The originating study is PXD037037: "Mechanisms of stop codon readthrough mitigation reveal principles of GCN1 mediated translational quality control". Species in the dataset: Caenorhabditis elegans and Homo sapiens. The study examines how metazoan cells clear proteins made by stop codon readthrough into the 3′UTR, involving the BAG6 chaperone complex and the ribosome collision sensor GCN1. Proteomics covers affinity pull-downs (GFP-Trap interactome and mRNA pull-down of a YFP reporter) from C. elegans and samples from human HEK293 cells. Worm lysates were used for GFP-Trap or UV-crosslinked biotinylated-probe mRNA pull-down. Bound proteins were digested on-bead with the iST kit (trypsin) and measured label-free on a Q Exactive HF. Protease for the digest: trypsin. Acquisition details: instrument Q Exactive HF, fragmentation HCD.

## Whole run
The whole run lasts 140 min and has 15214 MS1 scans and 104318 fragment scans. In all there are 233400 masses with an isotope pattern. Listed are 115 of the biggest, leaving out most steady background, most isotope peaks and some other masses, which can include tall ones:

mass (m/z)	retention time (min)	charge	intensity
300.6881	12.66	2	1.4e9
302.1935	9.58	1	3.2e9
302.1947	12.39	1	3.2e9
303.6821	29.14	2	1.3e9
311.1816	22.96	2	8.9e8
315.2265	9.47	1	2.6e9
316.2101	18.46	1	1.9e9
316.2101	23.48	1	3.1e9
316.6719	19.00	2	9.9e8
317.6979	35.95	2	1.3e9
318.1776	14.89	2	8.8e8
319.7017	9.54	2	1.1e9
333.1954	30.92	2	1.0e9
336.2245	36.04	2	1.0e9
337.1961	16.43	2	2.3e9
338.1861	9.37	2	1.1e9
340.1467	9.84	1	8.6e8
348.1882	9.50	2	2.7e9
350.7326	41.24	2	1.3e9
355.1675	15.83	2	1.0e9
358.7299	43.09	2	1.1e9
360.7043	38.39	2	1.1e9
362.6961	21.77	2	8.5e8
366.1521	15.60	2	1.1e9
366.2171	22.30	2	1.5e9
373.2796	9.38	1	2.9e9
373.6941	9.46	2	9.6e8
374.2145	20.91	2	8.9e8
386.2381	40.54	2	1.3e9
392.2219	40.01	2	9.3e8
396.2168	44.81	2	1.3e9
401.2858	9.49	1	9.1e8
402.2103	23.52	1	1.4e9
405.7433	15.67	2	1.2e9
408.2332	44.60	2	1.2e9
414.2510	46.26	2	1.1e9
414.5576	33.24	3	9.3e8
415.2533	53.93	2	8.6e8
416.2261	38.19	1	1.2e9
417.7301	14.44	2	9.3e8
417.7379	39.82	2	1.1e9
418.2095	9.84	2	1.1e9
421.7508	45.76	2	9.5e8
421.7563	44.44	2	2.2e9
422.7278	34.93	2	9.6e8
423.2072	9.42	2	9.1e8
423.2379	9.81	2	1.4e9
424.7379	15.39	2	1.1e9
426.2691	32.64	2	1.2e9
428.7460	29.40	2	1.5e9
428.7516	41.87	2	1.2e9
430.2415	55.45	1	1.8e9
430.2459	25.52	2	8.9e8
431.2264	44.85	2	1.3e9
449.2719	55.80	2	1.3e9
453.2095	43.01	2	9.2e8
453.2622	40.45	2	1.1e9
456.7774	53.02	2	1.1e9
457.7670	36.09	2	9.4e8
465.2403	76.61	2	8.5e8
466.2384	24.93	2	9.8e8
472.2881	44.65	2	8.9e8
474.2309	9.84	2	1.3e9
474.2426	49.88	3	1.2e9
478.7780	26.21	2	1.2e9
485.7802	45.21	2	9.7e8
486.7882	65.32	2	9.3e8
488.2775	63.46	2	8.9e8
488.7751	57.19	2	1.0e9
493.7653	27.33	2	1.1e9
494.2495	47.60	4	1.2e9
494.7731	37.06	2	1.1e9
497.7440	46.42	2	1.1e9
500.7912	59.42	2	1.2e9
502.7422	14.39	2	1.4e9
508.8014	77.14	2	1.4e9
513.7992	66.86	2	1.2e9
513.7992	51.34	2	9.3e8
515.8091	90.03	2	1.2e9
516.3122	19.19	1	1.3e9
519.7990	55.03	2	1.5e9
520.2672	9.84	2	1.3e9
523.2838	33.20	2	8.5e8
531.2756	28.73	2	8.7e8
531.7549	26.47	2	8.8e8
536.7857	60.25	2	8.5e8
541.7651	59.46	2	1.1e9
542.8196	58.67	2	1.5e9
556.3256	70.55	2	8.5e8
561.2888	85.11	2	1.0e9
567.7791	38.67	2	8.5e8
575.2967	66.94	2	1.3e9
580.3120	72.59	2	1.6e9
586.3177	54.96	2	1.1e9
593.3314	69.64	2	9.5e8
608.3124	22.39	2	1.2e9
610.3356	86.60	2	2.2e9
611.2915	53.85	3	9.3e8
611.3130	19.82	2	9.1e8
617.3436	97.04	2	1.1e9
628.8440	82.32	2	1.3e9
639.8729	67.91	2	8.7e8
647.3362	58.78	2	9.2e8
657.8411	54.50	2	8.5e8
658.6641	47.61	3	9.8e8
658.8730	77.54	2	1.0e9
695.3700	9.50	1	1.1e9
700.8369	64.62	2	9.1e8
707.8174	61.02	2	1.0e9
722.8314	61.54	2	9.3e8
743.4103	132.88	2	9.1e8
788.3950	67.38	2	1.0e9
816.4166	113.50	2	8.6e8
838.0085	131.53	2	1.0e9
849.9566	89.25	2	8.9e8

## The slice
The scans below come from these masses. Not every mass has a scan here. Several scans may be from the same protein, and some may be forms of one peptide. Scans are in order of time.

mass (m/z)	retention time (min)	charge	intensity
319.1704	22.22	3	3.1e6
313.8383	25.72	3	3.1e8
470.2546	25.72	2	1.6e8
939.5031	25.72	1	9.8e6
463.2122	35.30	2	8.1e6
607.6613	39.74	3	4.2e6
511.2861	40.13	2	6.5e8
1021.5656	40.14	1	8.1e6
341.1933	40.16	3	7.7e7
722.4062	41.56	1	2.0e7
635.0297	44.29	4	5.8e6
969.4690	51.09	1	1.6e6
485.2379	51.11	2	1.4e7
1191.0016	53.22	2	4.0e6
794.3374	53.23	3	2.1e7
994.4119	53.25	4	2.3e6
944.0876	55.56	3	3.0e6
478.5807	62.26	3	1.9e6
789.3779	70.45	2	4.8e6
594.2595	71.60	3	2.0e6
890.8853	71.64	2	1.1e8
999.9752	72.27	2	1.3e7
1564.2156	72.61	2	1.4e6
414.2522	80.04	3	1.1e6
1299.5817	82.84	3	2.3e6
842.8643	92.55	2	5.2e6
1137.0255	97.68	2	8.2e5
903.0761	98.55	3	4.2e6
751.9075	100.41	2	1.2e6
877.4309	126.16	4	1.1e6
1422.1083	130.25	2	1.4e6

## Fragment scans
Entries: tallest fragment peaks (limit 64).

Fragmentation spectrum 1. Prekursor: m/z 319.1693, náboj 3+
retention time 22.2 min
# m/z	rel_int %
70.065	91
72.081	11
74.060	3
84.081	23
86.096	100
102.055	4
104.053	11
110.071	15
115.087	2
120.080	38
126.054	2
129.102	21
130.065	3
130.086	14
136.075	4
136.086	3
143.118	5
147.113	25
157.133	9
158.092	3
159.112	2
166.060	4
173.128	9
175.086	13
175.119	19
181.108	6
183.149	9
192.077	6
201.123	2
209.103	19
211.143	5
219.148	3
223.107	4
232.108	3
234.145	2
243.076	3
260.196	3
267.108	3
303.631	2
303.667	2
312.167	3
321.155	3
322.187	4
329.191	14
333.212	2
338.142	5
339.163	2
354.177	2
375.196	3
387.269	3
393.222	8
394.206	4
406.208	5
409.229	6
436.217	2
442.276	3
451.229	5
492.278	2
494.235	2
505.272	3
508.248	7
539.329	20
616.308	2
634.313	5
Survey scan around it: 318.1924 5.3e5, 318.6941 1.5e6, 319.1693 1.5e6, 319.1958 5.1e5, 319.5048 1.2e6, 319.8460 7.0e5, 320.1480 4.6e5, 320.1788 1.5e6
Peak identities:
* 86.096 = immonium L/I
* 147.113 = y1
* 84.081 = immonium K-NH3
* 129.102 = y1-H2O
* 110.071 = immonium H
* 130.086 = y1-NH3
* 72.081 = immonium V
* 157.133 = a2
* 406.208 = y3
* 451.229 = b4
* 634.313 = y5
* 338.142 = int AHE
* 322.187 = b3
* 102.055 = immonium E
* 74.060 = y1++
* 505.272 = y4
* 616.308 = y5-H2O
Possible identities:
1) LAHEVGW[Oxidation]K 35%
Protein: Large ribosomal subunit protein uL13 (RPL13A, P40429, Homo sapiens), if the peptide is right

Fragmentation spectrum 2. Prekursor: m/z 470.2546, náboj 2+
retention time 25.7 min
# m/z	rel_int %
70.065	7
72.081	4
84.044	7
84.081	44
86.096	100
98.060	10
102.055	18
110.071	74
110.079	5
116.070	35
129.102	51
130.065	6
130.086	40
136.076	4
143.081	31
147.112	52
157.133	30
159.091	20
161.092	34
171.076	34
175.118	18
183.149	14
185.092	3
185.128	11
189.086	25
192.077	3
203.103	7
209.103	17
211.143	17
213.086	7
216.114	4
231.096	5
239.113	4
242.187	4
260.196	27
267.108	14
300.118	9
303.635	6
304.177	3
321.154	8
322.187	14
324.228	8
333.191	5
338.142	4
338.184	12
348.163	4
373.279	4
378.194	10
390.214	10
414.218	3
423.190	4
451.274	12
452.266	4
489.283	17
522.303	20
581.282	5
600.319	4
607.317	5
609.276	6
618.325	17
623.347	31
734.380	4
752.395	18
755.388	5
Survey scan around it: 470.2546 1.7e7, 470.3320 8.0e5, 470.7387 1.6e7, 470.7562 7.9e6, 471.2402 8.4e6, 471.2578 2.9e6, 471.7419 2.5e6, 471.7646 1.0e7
Peak identities:
* 86.096 = immonium L/I
* 110.071 = immonium H
* 147.112 = y1
* 129.102 = y1-H2O
* 84.081 = immonium K-NH3
* 130.086 = y1-NH3
* 157.133 = a2
* 159.091 = immonium W
* 102.055 = immonium E
* 209.103 = int AH
* 618.325 = y5
* 489.283 = y4
* 322.187 = b3
* 267.108 = int HE
* 185.128 = b2
* 378.194 = y6++
* 390.214 = y3
* 84.044 = immonium E-H2O
* 755.388 = y6
* 333.191 = y2
* 607.317 = b6
* 600.319 = y5-H2O
* 72.081 = immonium V
* 239.113 = int HE-CO
* 304.177 = b3-H2O
Possible identities:
1) LAHEVGWK 99%
Protein: Large ribosomal subunit protein uL13 (RPL13A, P40429, Homo sapiens)

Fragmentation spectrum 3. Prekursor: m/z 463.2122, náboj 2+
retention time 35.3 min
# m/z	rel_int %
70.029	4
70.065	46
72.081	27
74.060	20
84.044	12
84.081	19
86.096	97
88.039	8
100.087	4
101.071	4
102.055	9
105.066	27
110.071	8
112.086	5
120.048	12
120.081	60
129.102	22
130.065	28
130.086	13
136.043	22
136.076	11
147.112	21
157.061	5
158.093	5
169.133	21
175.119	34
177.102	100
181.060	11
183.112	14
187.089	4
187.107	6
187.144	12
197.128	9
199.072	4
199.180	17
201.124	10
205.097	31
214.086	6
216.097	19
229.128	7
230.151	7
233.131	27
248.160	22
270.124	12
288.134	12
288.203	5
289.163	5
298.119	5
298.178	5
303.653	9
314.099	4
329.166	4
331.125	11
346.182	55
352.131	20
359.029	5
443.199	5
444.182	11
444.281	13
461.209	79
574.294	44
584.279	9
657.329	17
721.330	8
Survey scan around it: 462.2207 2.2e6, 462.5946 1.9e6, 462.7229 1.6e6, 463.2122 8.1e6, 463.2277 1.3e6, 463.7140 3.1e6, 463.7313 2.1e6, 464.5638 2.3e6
Peak identities:
* 177.102 = a2
* 86.096 = immonium L/I
* 461.209 = y4
* 120.081 = immonium F
* 346.182 = y3
* 574.294 = y5
* 175.119 = y1
* 205.097 = b2
* 352.131 = b3
* 657.329 = y6-CH4SO
* 288.134 = b3-CH4SO
* 444.182 = y4-NH3
* 721.330 = y6
* 112.086 = immonium R-NH3
* 443.199 = y4-H2O
* 289.163 = y2
* 158.093 = y1-NH3
* 187.089 = b2-H2O
Possible identities:
1) GFM[Oxidation]IN[Deamidated]GNR 99%
Protein: NADH dehydrogenase [ubiquinone] 1 alpha subcomplex assembly factor 3 (NDUFAF3, Q9BU61, Homo sapiens)

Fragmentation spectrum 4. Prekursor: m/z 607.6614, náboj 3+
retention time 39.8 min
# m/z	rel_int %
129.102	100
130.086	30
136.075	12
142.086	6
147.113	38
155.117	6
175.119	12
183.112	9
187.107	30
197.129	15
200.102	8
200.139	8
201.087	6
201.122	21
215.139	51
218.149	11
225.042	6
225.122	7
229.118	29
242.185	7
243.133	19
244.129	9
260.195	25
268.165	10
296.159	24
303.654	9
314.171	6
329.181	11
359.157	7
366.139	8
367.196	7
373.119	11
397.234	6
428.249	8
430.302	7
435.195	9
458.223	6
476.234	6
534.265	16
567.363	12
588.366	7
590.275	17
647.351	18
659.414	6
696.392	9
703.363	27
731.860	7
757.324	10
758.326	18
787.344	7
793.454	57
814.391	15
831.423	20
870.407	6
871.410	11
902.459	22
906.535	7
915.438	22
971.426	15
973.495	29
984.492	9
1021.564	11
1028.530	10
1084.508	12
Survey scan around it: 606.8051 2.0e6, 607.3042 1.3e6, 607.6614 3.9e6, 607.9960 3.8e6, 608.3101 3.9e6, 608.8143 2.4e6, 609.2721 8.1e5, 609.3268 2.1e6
Peak identities:
* 129.102 = y1-H2O
* 793.454 = y7
* 147.113 = y1
* 130.086 = y1-NH3
* 260.195 = y2
* 915.438 = b8
* 647.351 = int PEHAVL
* 534.265 = int PEHAV
* 567.363 = y5
* 1021.564 = y9
* 329.181 = b3
* 1028.530 = b9
* 435.195 = int PEHA
* 183.112 = b2-NH3
* 428.249 = b4
* 200.139 = b2
* 242.185 = y2-H2O
* 430.302 = y4
* 359.157 = int GK[Carboxymethyl]D
* 906.535 = y8
* 731.860 = b13++
* 458.223 = b8++
* 397.234 = y7++
Possible identities:
1) KAEVEGK[Carboxymethyl]DLPEHAVLK 70%
Protein: Heterogeneous nuclear ribonucleoprotein U (HNRNPU, Q00839, Homo sapiens), if the peptide is right

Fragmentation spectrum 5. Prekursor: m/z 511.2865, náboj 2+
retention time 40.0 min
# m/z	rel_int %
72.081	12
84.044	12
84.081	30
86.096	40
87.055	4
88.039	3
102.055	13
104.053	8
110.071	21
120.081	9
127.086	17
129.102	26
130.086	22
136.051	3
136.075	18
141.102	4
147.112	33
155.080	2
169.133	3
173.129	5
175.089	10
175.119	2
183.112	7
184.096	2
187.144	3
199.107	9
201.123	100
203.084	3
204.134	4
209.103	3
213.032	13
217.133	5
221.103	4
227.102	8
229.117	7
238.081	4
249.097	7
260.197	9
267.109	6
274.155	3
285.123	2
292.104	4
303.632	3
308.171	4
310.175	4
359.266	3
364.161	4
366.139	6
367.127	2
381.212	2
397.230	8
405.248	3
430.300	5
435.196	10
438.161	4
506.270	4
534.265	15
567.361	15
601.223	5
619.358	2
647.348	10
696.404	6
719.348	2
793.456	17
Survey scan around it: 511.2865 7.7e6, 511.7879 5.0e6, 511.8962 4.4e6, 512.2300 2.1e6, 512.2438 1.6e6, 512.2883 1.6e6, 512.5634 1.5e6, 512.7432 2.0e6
Peak identities:
* 201.123 = a2
* 86.096 = immonium L/I
* 147.112 = y1
* 84.081 = immonium K-NH3
* 129.102 = y1-H2O
* 130.086 = y1-NH3
* 110.071 = immonium H
* 793.456 = y7
* 567.361 = y5
* 534.265 = int PEHAV
* 102.055 = immonium E
* 84.044 = immonium E-H2O
* 72.081 = immonium V
* 647.348 = int PEHAVL
* 435.196 = int PEHA
* 199.107 = int PE-CO
* 260.197 = y2
* 227.102 = int PE
* 397.230 = y7++
* 229.117 = b2
* 249.097 = int EH-H2O
* 696.404 = y6
* 267.109 = int EH
* 430.300 = y4
* 308.171 = int HAV
* 364.161 = int PEH
* 359.266 = y3
* 88.039 = a1
* 209.103 = int HA
Possible identities:
1) DLPEHAVLK 99%
Protein: Heterogeneous nuclear ribonucleoprotein U (HNRNPU, Q00839, Homo sapiens)

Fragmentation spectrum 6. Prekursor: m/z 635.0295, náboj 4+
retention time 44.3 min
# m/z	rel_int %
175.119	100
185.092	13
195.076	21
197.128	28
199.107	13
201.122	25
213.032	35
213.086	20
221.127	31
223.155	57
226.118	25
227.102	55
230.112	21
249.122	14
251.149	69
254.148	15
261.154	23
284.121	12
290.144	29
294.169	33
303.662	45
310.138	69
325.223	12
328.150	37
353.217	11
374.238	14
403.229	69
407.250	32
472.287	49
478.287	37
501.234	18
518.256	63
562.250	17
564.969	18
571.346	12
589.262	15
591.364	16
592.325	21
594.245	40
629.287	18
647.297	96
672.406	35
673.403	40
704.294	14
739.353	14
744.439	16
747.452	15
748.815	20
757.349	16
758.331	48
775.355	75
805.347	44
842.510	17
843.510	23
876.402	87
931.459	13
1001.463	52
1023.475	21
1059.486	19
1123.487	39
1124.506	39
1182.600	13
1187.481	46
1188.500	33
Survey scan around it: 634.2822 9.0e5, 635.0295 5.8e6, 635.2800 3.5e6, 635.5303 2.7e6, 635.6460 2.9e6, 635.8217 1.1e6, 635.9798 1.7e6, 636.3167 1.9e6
Peak identities:
* 175.119 = y1
* 647.297 = y5
* 876.402 = y7
* 775.355 = y6
* 310.138 = int PET-H2O
* 403.229 = y3
* 251.149 = int HL
* 518.256 = y4
* 223.155 = int HL-CO
* 227.102 = int PE
* 758.331 = y6-NH3
* 1187.481 = b10
* 594.245 = b10++
* 1123.487 = b10-CH4SO
* 1124.506 = y9
* 328.150 = int PET
* 478.287 = b4
* 294.169 = b2
* 407.250 = b3
* 221.127 = int TF-CO
* 290.144 = y2
* 1023.475 = y8
* 592.325 = b5
* 230.112 = int TQ
* 748.815 = b13-H2O++
* 213.086 = int DP
* 629.287 = y5-H2O
* 501.234 = y4-NH3
* 757.349 = y6-H2O
* 739.353 = b6
* 249.122 = int TF
* 199.107 = int PE-CO
* 185.092 = int DP-CO
Possible identities:
1) RHLANM[Oxidation]M[Oxidation]GEDPETFTQEDIDR 99%
Protein: Small ribosomal subunit protein uS9m (MRPS9, P82933, Homo sapiens)

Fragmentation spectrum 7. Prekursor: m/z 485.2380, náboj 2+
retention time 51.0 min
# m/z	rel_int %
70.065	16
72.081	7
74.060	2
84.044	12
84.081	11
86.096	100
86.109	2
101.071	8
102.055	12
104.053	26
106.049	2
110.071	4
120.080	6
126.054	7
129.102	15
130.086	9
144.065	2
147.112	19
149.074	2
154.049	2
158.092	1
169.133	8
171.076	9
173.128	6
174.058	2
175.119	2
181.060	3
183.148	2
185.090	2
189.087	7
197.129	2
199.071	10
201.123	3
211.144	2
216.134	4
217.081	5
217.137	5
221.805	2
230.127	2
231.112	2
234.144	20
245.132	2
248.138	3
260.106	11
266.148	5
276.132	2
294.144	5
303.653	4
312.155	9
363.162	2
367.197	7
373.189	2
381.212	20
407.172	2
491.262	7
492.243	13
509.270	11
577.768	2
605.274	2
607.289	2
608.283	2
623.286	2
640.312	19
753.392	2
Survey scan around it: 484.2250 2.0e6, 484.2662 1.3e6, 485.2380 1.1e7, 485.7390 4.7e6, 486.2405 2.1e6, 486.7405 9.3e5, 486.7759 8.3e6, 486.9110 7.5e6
Peak identities:
* 86.096 = immonium L/I
* 104.053 = immonium M
* 234.144 = y2
* 381.212 = y3
* 147.112 = y1
* 640.312 = y5
* 129.102 = y1-H2O
* 492.243 = y4-NH3
* 102.055 = a1
* 84.044 = immonium E-H2O
* 84.081 = immonium K-NH3
* 509.270 = y4
* 260.106 = int MQ
* 199.071 = b2-H2O
* 312.155 = b3-H2O
* 130.086 = y1-NH3
* 101.071 = immonium Q
* 491.262 = y4-H2O
* 189.087 = a2
* 173.128 = int SL-CO
* 120.080 = immonium F
* 217.137 = int LM-CO
* 217.081 = b2
* 216.134 = y2-H2O
* 248.138 = int QF-CO
* 201.123 = int SL
* 373.189 = int LMQ
* 276.132 = int QF
* 407.172 = int MQF
* 363.162 = int QFS
* 245.132 = int LM
* 623.286 = y5-NH3
* 753.392 = y6
Possible identities:
1) ESLMQFSK 90%
2) TDRHPESK 5%
The fragments do not clearly separate these candidates.

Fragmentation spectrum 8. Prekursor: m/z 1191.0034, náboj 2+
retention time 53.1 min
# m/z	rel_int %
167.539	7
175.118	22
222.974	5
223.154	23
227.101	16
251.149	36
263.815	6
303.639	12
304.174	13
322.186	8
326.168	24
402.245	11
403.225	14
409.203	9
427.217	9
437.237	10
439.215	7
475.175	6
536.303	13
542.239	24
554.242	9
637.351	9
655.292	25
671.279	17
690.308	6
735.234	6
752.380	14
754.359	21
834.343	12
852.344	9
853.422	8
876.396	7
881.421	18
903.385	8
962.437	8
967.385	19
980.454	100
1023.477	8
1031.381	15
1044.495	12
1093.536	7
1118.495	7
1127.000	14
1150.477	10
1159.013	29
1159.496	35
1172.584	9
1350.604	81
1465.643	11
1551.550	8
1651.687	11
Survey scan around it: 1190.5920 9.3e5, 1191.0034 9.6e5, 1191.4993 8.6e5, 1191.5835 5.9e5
Against scan 6, this peptide measures about 156.10 Da lighter. Recurring here: that scan's y1, y3, y7 and y8. Moved by the same mass: scan 6's b3 to 251.149 (b2 here), b4 to 322.186 (b3 here), b10 to 1031.381 (b9 here).
Peak identities:
* 1350.604 = y11
* 251.149 = b2
* 223.154 = a2
* 175.118 = y1
* 967.385 = b9-CH4SO
* 1031.381 = b9
* 403.225 = y3
* 304.174 = b3-H2O
* 1465.643 = y12
* 1651.687 = y14
* 1023.477 = y8
* 322.186 = b3
* 876.396 = y7
Possible identities:
1) HLANM[Oxidation]M[Oxidation]GEDPETFTQEDIDR 90%
Protein: Small ribosomal subunit protein uS9m (MRPS9, P82933, Homo sapiens)

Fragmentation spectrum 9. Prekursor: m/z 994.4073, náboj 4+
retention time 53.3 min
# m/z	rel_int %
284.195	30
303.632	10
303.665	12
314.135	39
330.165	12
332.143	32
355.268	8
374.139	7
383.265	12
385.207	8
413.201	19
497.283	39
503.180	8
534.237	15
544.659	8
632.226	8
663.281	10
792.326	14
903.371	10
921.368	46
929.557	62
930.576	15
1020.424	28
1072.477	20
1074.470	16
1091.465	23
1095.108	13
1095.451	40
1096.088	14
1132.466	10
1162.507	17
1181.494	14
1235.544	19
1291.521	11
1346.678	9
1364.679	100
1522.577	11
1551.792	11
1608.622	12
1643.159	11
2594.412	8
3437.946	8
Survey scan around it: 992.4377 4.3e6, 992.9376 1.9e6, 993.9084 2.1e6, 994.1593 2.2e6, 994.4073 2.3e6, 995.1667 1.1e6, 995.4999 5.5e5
Peak identities: none made
Possible identities: no reliable match

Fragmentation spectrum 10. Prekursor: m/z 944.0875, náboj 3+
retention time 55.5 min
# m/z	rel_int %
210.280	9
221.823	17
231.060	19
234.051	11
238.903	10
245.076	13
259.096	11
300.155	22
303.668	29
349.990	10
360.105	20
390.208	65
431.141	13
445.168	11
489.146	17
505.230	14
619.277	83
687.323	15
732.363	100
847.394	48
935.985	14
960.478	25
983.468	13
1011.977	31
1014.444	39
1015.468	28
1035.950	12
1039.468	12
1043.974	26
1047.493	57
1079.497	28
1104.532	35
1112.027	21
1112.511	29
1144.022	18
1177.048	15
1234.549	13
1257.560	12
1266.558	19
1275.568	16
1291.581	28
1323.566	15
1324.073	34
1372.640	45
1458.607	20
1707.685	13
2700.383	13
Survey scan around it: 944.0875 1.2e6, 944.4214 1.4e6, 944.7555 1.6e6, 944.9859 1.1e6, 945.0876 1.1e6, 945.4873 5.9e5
Peak identities:
* 732.363 = y8
* 619.277 = y7
* 390.208 = y4
* 1047.493 = y11
* 847.394 = y9
* 1372.640 = y15
* 1014.444 = b10
* 1104.532 = y12
* 1324.073 = y27++ iso1
* 1011.977 = y22-CH4SO++
* 1015.468 = y21++
* 1079.497 = y23++
* 1043.974 = y22++
* 960.478 = y10
* 300.155 = b3
* 1458.607 = b14
* 360.105 = int DDE
* 231.060 = int DD
* 1144.022 = y24++
* 489.146 = int DDEE
* 1275.568 = y14
* 1323.566 = y27++
* 505.230 = y5
* 245.076 = int DE
* 983.468 = y21-CH4SO++
* 1257.560 = y14-H2O
Possible identities:
1) ALDDEEAGGRPAM[Oxidation]EPGNGSLDLGGDSAGR 98%
Protein: Heterogeneous nuclear ribonucleoprotein U (HNRNPU, Q00839, Homo sapiens)

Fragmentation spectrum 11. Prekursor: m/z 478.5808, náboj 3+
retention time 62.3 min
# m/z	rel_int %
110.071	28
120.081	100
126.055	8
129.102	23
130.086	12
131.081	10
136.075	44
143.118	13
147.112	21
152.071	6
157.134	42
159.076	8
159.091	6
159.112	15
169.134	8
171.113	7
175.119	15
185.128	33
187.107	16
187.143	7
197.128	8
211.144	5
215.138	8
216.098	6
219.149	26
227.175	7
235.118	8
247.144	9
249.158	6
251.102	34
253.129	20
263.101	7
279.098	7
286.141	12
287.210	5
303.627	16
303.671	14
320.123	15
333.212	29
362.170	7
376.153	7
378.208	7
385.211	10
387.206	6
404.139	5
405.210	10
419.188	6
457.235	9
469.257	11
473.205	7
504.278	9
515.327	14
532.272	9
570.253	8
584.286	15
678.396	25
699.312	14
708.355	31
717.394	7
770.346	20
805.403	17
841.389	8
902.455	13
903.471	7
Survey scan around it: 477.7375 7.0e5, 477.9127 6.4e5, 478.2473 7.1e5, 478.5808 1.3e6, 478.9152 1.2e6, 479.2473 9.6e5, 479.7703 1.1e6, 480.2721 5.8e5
Peak identities:
* 120.081 = immonium F
* 136.075 = immonium Y
* 708.355 = y5
* 333.212 = y2
* 219.149 = a2
* 129.102 = y1-H2O
* 147.112 = y1
* 805.403 = y6
* 320.123 = int FDG
* 902.455 = y7
* 130.086 = y1-NH3
* 504.278 = a5
* 247.144 = b2
* 532.272 = b5
* 570.253 = int PPPYD
* 362.170 = b3
* 419.188 = b4
Possible identities:
1) VFDGIPPPYDK[Carboxymethyl]K 75%
Protein: Large ribosomal subunit protein uL13 (RPL13A, P40429, Homo sapiens) (or a close relative), if the peptide is right

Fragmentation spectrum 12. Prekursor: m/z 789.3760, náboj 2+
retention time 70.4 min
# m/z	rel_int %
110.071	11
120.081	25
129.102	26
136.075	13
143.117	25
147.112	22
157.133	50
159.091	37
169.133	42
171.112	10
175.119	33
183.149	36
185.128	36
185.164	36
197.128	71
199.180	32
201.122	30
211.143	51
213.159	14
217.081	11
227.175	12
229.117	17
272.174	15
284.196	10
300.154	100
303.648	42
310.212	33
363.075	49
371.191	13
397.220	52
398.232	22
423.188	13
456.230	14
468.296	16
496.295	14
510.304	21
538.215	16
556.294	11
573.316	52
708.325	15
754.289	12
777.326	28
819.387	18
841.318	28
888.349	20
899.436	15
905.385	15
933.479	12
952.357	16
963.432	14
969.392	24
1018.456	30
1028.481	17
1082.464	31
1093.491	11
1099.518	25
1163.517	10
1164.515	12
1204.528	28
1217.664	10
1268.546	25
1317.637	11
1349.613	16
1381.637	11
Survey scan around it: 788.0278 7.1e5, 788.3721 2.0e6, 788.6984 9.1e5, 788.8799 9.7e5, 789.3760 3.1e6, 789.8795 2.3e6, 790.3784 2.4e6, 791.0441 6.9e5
Peak identities:
* 197.128 = b2
* 397.220 = int PLW
* 169.133 = a2
* 159.091 = immonium W
* 310.212 = b3
* 1082.464 = y9
* 777.326 = y7-CH4SO
* 841.318 = y7
* 129.102 = y1-H2O
* 1268.546 = y10
* 969.392 = y8
* 147.112 = y1
* 510.304 = int PLWL
* 538.215 = y4
* 468.296 = a4
* 952.357 = y8-NH3
* 905.385 = y8-CH4SO
* 496.295 = b4
* 423.188 = y3
* 754.289 = y6
* 1317.637 = y11-CH4SO
* 1381.637 = y11
Possible identities:
1) VPLWLQSSEDM[Oxidation]EK 99%
Protein: Oxysterol-binding protein-related protein 3 (OSBPL3, Q9H4L5, Homo sapiens)

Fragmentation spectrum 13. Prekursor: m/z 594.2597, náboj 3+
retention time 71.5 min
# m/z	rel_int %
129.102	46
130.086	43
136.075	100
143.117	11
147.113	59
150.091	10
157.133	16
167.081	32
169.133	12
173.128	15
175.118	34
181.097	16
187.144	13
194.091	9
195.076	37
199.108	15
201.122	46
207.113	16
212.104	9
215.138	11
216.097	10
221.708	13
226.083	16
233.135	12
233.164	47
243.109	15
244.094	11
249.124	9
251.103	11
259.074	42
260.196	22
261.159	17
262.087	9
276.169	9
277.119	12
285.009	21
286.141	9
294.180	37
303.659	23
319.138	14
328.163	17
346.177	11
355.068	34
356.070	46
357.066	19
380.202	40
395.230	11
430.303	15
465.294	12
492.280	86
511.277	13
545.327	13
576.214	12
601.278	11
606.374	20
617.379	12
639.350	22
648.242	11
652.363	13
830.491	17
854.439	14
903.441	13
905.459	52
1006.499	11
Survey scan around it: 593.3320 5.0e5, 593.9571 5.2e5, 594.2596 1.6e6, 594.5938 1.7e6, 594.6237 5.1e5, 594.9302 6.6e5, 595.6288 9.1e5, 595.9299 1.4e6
Peak identities:
* 492.280 = y4
* 147.113 = y1
* 129.102 = y1-H2O
* 130.086 = y1-NH3
* 259.074 = b2-NH3
* 294.180 = y2
* 639.350 = y5
* 328.163 = int TFP-H2O
* 243.109 = int GNA
* 319.138 = int FGN
* 854.439 = y7
* 395.230 = y3
* 648.242 = b6-NH3
* 346.177 = int TFP
* 276.169 = y2-H2O
* 212.104 = b2-CH4SO
Possible identities:
1) QM[Oxidation]FGNADM[Oxidation]NTFPTFK 90%
Protein: ATP synthase peripheral stalk subunit F6, mitochondrial (ATP5PF, P18859, Homo sapiens)

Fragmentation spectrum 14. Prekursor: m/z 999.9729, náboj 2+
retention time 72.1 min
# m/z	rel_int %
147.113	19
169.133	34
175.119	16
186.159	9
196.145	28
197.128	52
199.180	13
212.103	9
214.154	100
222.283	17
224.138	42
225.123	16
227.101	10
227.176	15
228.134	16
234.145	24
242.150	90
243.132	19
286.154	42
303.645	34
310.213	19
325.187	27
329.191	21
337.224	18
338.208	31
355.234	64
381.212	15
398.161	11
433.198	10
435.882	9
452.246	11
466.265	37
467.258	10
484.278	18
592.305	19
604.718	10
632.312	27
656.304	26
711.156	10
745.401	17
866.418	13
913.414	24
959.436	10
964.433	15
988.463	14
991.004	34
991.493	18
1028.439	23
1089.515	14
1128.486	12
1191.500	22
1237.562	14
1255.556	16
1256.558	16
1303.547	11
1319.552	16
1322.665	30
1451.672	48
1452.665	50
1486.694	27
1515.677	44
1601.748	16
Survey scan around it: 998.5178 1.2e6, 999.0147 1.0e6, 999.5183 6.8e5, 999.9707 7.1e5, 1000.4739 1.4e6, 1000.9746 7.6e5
Peak identities:
* 214.154 = a2
* 242.150 = b2
* 355.234 = b3
* 197.128 = int PV
* 1452.665 = y13-CH4SO iso1
* 1451.672 = y13-CH4SO
* 1515.677 = y13
* 224.138 = b2-H2O
* 466.265 = b4-H2O
* 169.133 = int PV-CO
* 338.208 = b3-NH3
* 325.187 = int PVQ
* 656.304 = y6
* 234.145 = y2
* 913.414 = y8
* 1028.439 = y9
* 1191.500 = y10
* 147.113 = y1
* 243.132 = int IE
* 592.305 = y6-CH4SO
* 337.224 = b3-H2O
* 484.278 = b4
* 1256.558 = y11-CH4SO iso1
* 228.134 = int VQ
* 1319.552 = y11
* 225.123 = b2-NH3
* 1255.556 = y11-CH4SO
* 227.176 = int LI
* 964.433 = y9-CH4SO
* 381.212 = y3
* 199.180 = int LI-CO
* 452.246 = y4
* 227.101 = int EP
Possible identities:
1) QLIEPVQYDEQGM[Oxidation]AFSK 99%
Protein: Small ribosomal subunit protein uS9m (MRPS9, P82933, Homo sapiens)

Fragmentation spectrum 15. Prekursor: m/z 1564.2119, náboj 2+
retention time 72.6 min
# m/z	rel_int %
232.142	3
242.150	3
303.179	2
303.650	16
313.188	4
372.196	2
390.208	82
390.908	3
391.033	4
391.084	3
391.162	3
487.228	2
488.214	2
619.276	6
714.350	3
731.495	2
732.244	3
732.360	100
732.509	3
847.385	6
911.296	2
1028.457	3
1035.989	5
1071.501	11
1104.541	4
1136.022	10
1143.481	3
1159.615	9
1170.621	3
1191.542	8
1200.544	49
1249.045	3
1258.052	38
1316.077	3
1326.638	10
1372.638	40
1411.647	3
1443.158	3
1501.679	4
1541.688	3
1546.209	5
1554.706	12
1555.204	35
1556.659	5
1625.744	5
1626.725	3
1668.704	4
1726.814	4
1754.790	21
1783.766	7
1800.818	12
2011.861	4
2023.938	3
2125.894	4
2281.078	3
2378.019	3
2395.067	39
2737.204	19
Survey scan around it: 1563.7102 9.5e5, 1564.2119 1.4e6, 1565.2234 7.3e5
Peak identities:
* 732.360 = y8
* 390.208 = y4
* 1200.544 = y25++
* 1372.638 = y15
* 2395.067 = b24
* 1258.052 = y26++
* 1555.204 = precursor-NH3++
* 1754.790 = b17
* 2737.204 = b28
* 1554.706 = precursor-H2O++
* 1800.818 = y19
* 1071.501 = y23++
* 1326.638 = b13
* 1136.022 = y24++
* 1191.542 = y25-H2O++
* 1783.766 = y19-NH3
* 619.276 = y7
* 847.385 = y9
* 1035.989 = y22++
* 1625.744 = b16
* 313.188 = b3
* 1501.679 = y16
* 1104.541 = y12
* 2378.019 = b24-NH3
* 232.142 = y2
* 714.350 = y8-H2O
* 1249.045 = y26-H2O++
* 242.150 = b2
* 1443.158 = y30++
* 303.179 = y3
* 487.228 = y5-H2O
* 372.196 = y4-H2O
* 488.214 = y5-NH3
Possible identities:
1) LQAALDDEEAGGRPAMEPGNGSLDLGGDSAGR isolated at M+1 40%
Protein: Heterogeneous nuclear ribonucleoprotein U (HNRNPU, Q00839, Homo sapiens), if the peptide is right

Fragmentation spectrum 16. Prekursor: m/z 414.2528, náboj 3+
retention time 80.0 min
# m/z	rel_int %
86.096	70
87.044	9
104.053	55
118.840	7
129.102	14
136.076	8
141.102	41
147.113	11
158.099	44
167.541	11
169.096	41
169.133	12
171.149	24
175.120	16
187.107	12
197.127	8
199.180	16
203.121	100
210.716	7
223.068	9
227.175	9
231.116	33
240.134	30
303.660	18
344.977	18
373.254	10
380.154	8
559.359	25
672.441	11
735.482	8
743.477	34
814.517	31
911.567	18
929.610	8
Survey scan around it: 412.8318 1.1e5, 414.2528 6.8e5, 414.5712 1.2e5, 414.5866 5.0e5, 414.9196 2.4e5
Peak identities:
* 203.121 = a2
* 86.096 = immonium L/I
* 104.053 = immonium M
* 141.102 = int PA-CO
* 169.096 = int PA
* 743.477 = y6
* 231.116 = b2
* 814.517 = y7
* 240.134 = int PAA
* 559.359 = y4
* 911.567 = y8
* 175.120 = y1
* 169.133 = int VP-CO
* 672.441 = y5
* 373.254 = y3
* 197.127 = int VP
Possible identities:
1) MVVPAALK[Carboxymethyl]VVR 75%
Protein: Large ribosomal subunit protein uL13 (RPL13A, P40429, Homo sapiens) (or a close relative), if the peptide is right

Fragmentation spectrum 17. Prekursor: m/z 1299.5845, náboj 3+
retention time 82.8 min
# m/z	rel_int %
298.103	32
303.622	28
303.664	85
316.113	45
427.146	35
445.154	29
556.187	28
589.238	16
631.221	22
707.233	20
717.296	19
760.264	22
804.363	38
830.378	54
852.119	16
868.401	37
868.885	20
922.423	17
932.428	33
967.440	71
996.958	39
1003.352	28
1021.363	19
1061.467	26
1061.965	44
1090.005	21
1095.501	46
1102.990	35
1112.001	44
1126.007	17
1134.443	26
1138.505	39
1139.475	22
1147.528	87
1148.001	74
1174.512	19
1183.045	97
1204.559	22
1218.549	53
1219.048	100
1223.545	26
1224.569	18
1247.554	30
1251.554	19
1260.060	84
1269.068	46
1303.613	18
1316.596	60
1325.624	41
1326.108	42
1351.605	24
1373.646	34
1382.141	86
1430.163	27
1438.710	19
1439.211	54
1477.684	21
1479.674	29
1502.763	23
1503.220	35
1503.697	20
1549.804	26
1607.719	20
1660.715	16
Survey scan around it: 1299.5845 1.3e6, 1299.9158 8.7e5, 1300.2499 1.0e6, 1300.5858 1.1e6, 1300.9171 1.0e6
Peak identities:
* 1219.048 = b21++ iso1
* 1183.045 = b20++
* 1147.528 = b19++
* 1382.141 = b24++
* 1260.060 = b22-H2O++
* 967.440 = b8
* 1316.596 = b23-H2O++
* 1439.211 = b25++ iso1
* 830.378 = b7
* 1218.549 = b21++
* 1095.501 = b9
* 1269.068 = b22++
* 316.113 = int GEE
* 1112.001 = b18++
* 1061.965 = b17++ iso1
* 1325.624 = b23++
* 1138.505 = b19-H2O++
* 996.958 = b16++
* 804.363 = b13++
* 868.401 = b14++
* 1102.990 = b18-H2O++
* 1373.646 = b24-NH3++
* 932.428 = b15++
* 298.103 = int GEE-H2O
* 1247.554 = y33+++
* 445.154 = int GEEE
* 1479.674 = b12
* 1003.352 = y9-H2O
* 1430.163 = b25-NH3++
* 1061.467 = b17++
* 1134.443 = y10
* 1223.545 = b10
* 1351.605 = b11
* 1607.719 = b13
* 707.233 = y6
* 1174.512 = b20-NH3++
* 717.296 = b6
* 1021.363 = y9
* 1438.710 = b25++
Possible identities:
1) RAAC[Carbamidomethyl]EQ[Deamidated]LHQQQQQQQEETAAATLLLQGEEEGEED 55%
Protein: Transcriptional activator protein Pur-alpha (PURA, Q00577, Homo sapiens), if the peptide is right

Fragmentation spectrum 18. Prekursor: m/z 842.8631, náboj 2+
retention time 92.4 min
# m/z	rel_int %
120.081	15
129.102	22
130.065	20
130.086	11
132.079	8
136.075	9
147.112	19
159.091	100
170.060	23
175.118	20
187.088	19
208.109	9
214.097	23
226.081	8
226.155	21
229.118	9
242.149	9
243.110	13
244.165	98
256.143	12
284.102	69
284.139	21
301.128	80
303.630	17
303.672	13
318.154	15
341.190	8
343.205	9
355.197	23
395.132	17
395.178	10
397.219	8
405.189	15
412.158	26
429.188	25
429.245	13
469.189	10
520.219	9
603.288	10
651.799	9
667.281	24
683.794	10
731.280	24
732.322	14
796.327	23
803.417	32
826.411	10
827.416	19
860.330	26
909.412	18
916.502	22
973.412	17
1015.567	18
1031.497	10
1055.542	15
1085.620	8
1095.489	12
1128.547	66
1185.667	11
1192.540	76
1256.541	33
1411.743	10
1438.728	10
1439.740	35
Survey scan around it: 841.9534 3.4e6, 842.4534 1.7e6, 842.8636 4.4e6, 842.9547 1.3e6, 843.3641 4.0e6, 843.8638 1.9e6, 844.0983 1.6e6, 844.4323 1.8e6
Peak identities:
* 159.091 = immonium W
* 301.128 = b2
* 1192.540 = y9-CH4SO
* 284.102 = b2-NH3
* 1256.541 = y9
* 412.158 = b3-NH3
* 860.330 = y6
* 429.188 = b3
* 731.280 = y5
* 667.281 = y5-CH4SO
* 796.327 = y6-CH4SO
* 175.118 = y1
* 909.412 = y7-CH4SO
* 973.412 = y7
* 405.189 = y3-CH4SO
* 120.081 = immonium F
* 1095.489 = y8-CH4SO
* 469.189 = y3
* 683.794 = y10-H2O++
* 520.219 = y4-CH4SO
Possible identities:
1) WNQPWLEFDM[Oxidation]M[Oxidation]R 99%
Protein: Large ribosomal subunit protein bL19m (MRPL19, P49406, Homo sapiens)

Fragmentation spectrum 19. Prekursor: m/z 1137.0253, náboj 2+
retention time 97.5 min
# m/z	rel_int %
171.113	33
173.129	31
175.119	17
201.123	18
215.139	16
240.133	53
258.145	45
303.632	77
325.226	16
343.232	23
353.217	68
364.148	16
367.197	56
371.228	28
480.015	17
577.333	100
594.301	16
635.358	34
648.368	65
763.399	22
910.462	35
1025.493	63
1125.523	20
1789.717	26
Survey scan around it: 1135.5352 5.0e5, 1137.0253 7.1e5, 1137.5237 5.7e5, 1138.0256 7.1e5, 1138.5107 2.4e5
Peak identities:
* 577.333 = y5
* 353.217 = b4-H2O
* 648.368 = y6
* 1025.493 = y9
* 367.197 = y3
* 240.133 = b3-H2O
* 258.145 = b3
* 910.462 = y8
* 171.113 = b2
* 173.129 = int SI-CO
* 371.228 = b4
* 1789.717 = y15
* 343.232 = a4
* 763.399 = y7
* 201.123 = int SI
Possible identities:
1) AVSIIEC[Carbamidomethyl]DM[Oxidation]NVDFDAPLGYK 99%
Protein: Ubiquitin recognition factor in ER-associated degradation protein 1 (UFD1, Q92890, Homo sapiens)

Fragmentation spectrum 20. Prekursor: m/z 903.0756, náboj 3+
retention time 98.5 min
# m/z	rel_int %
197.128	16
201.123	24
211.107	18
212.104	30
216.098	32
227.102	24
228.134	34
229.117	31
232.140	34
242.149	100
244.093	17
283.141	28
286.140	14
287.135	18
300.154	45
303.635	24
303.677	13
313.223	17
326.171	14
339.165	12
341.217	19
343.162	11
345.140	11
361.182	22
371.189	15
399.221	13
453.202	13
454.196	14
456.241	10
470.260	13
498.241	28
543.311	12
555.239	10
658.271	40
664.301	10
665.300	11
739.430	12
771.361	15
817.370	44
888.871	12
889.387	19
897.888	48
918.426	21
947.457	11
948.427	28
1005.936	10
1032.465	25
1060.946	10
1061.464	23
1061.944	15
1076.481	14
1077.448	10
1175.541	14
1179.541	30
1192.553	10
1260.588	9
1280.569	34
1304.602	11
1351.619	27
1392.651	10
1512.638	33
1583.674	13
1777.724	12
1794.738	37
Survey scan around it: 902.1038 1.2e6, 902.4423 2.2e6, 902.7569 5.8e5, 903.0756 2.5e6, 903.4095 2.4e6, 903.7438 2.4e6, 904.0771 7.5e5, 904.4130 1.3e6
Peak identities:
* 242.149 = b3
* 897.888 = y15++
* 300.154 = int AVE
* 658.271 = y5
* 1280.569 = y10
* 228.134 = int VQ
* 232.140 = y2
* 216.098 = int QD-CO
* 229.117 = int VE
* 1179.541 = y9
* 498.241 = y4
* 1351.619 = y11
* 1032.465 = y8
* 201.123 = int VE-CO
* 361.182 = y3
* 918.426 = y7
* 341.217 = b4
* 211.107 = int VE-H2O
* 244.093 = int QD
* 313.223 = a4
* 771.361 = y6
* 470.260 = b5
* 399.221 = int AVEV
* 1777.724 = y15-NH3
* 343.162 = int VQD
* 345.140 = int QDT
* 1060.946 = y18-H2O++
Possible identities:
1) GIAVEVQDTPN[Deamidated]AC[Carbamidomethyl]ATFNFLC[Carbamidomethyl]HEGR 85%
Protein: NADH dehydrogenase [ubiquinone] 1 alpha subcomplex assembly factor 3 (NDUFAF3, Q9BU61, Homo sapiens)

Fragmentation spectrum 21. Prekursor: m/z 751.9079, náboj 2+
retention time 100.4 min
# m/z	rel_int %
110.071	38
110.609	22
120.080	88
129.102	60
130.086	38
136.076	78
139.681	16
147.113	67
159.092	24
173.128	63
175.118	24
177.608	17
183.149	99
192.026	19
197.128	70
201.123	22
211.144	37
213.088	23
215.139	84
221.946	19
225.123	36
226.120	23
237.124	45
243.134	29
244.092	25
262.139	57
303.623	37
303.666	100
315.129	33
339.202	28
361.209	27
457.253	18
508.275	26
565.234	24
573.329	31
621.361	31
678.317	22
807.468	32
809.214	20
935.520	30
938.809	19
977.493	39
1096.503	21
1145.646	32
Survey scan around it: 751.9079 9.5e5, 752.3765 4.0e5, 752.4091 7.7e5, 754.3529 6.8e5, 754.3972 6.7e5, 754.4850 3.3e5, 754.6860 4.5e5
Peak identities:
* 120.080 = immonium F
* 215.139 = a2
* 147.113 = y1
* 129.102 = y1-H2O
* 262.139 = y2
* 130.086 = y1-NH3
* 225.123 = b2-H2O
* 807.468 = y6
* 1145.646 = y9
* 621.361 = y5
* 573.329 = y9++
* 935.520 = y7
* 243.134 = b2
* 339.202 = int PIQ
* 361.209 = y3
* 508.275 = y4
Possible identities:
1) ELDPIQK[Carboxymethyl]LFVDK 75%
Protein: ATP synthase peripheral stalk subunit F6, mitochondrial (ATP5PF, P18859, Homo sapiens), if the peptide is right

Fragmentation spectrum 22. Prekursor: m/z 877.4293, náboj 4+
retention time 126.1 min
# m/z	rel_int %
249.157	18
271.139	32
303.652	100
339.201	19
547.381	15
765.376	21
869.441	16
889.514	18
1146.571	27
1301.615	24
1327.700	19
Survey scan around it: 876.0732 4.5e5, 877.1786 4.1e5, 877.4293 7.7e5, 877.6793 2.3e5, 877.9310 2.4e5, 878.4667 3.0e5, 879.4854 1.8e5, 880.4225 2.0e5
Peak identities:
* 271.139 = b3
* 1146.571 = y18++
* 1301.615 = y20++
* 869.441 = y13++
Possible identities:
1) VNGIDYQLYFPITQDREQLM[Oxidation]FPFHFVDR isolated at M+2 50%
2) VN[Deamidated]GIDYQLYFPITQDREQLM[Oxidation]FPFHFVDR isolated at M+1 5%
A deamidated peptide is hard to tell from a heavier isotope of the unmodified one.
Protein: Small ribosomal subunit protein uS9m (MRPS9, P82933, Homo sapiens), if the peptide is right

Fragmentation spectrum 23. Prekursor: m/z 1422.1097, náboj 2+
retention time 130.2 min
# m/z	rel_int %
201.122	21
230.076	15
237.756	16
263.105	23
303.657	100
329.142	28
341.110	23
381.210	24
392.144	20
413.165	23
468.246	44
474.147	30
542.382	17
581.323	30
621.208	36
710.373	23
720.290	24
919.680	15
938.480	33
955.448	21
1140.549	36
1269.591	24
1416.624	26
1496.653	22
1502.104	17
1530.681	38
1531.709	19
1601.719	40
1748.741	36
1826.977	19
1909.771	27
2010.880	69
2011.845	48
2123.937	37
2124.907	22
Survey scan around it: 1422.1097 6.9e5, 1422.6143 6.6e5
Peak identities: none made
Possible identities: none found

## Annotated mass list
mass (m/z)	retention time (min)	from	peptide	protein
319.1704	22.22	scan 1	LAHEVGW[Oxidation]K (only a guess)	RPL13A, if the peptide is right
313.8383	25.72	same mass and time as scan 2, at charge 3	LAHEVGWK	RPL13A
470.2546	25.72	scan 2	LAHEVGWK	RPL13A
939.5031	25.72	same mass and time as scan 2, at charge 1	LAHEVGWK	RPL13A
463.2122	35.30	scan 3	GFM[Oxidation]IN[Deamidated]GNR	NDUFAF3
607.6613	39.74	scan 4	KAEVEGK[Carboxymethyl]DLPEHAVLK (uncertain)	HNRNPU, if the peptide is right
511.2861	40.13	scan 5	DLPEHAVLK	HNRNPU
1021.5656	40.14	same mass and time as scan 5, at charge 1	DLPEHAVLK	HNRNPU
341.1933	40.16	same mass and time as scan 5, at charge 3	DLPEHAVLK	HNRNPU
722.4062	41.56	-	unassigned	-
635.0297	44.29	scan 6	RHLANM[Oxidation]M[Oxidation]GEDPETFTQEDIDR	MRPS9
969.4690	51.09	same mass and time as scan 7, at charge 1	ESLMQFSK	-
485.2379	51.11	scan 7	ESLMQFSK	-
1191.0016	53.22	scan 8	HLANM[Oxidation]M[Oxidation]GEDPETFTQEDIDR	MRPS9
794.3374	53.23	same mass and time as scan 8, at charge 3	HLANM[Oxidation]M[Oxidation]GEDPETFTQEDIDR	MRPS9
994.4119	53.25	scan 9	unassigned	-
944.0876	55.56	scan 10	ALDDEEAGGRPAM[Oxidation]EPGNGSLDLGGDSAGR	HNRNPU
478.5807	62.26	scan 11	VFDGIPPPYDK[Carboxymethyl]K (uncertain)	RPL13A (or a close relative), if the peptide is right
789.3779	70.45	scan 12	VPLWLQSSEDM[Oxidation]EK	OSBPL3
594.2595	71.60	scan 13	QM[Oxidation]FGNADM[Oxidation]NTFPTFK	ATP5PF
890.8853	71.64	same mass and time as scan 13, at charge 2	QM[Oxidation]FGNADM[Oxidation]NTFPTFK	ATP5PF
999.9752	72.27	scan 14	QLIEPVQYDEQGM[Oxidation]AFSK	MRPS9
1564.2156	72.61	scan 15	LQAALDDEEAGGRPAMEPGNGSLDLGGDSAGR isolated at M+1 (only a guess)	HNRNPU, if the peptide is right
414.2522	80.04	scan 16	MVVPAALK[Carboxymethyl]VVR (uncertain)	RPL13A (or a close relative), if the peptide is right
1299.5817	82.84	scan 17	RAAC[Carbamidomethyl]EQ[Deamidated]LHQQQQQQQEETAAATLLLQGEEEGEED (uncertain)	PURA, if the peptide is right
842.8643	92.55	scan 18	WNQPWLEFDM[Oxidation]M[Oxidation]R	MRPL19
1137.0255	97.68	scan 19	AVSIIEC[Carbamidomethyl]DM[Oxidation]NVDFDAPLGYK	UFD1
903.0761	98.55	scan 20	GIAVEVQDTPN[Deamidated]AC[Carbamidomethyl]ATFNFLC[Carbamidomethyl]HEGR	NDUFAF3
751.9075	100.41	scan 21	ELDPIQK[Carboxymethyl]LFVDK (uncertain)	ATP5PF, if the peptide is right
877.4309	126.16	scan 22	VNGIDYQLYFPITQDREQLM[Oxidation]FPFHFVDR isolated at M+2 (only a guess)	MRPS9, if the peptide is right
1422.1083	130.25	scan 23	unassigned	-

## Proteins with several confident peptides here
- Scans 3 and 20: 2 peptides of NADH dehydrogenase [ubiquinone] 1 alpha subcomplex assembly factor 3 (NDUFAF3, Q9BU61, Homo sapiens). These scans cover residues 67-74 and 138-161 of its 184 residues.
- Scans 5 and 10: 2 peptides of Heterogeneous nuclear ribonucleoprotein U (HNRNPU, Q00839, Homo sapiens). These scans cover residues 41-69 and 627-635 of its 825 residues. Scans 4 and 15 may belong here too.
- Scans 6, 8 and 14: 3 peptides of Small ribosomal subunit protein uS9m (MRPS9, P82933, Homo sapiens). These scans cover residues 86-106 and 255-271 of its 396 residues. Scan 22 may belong here too.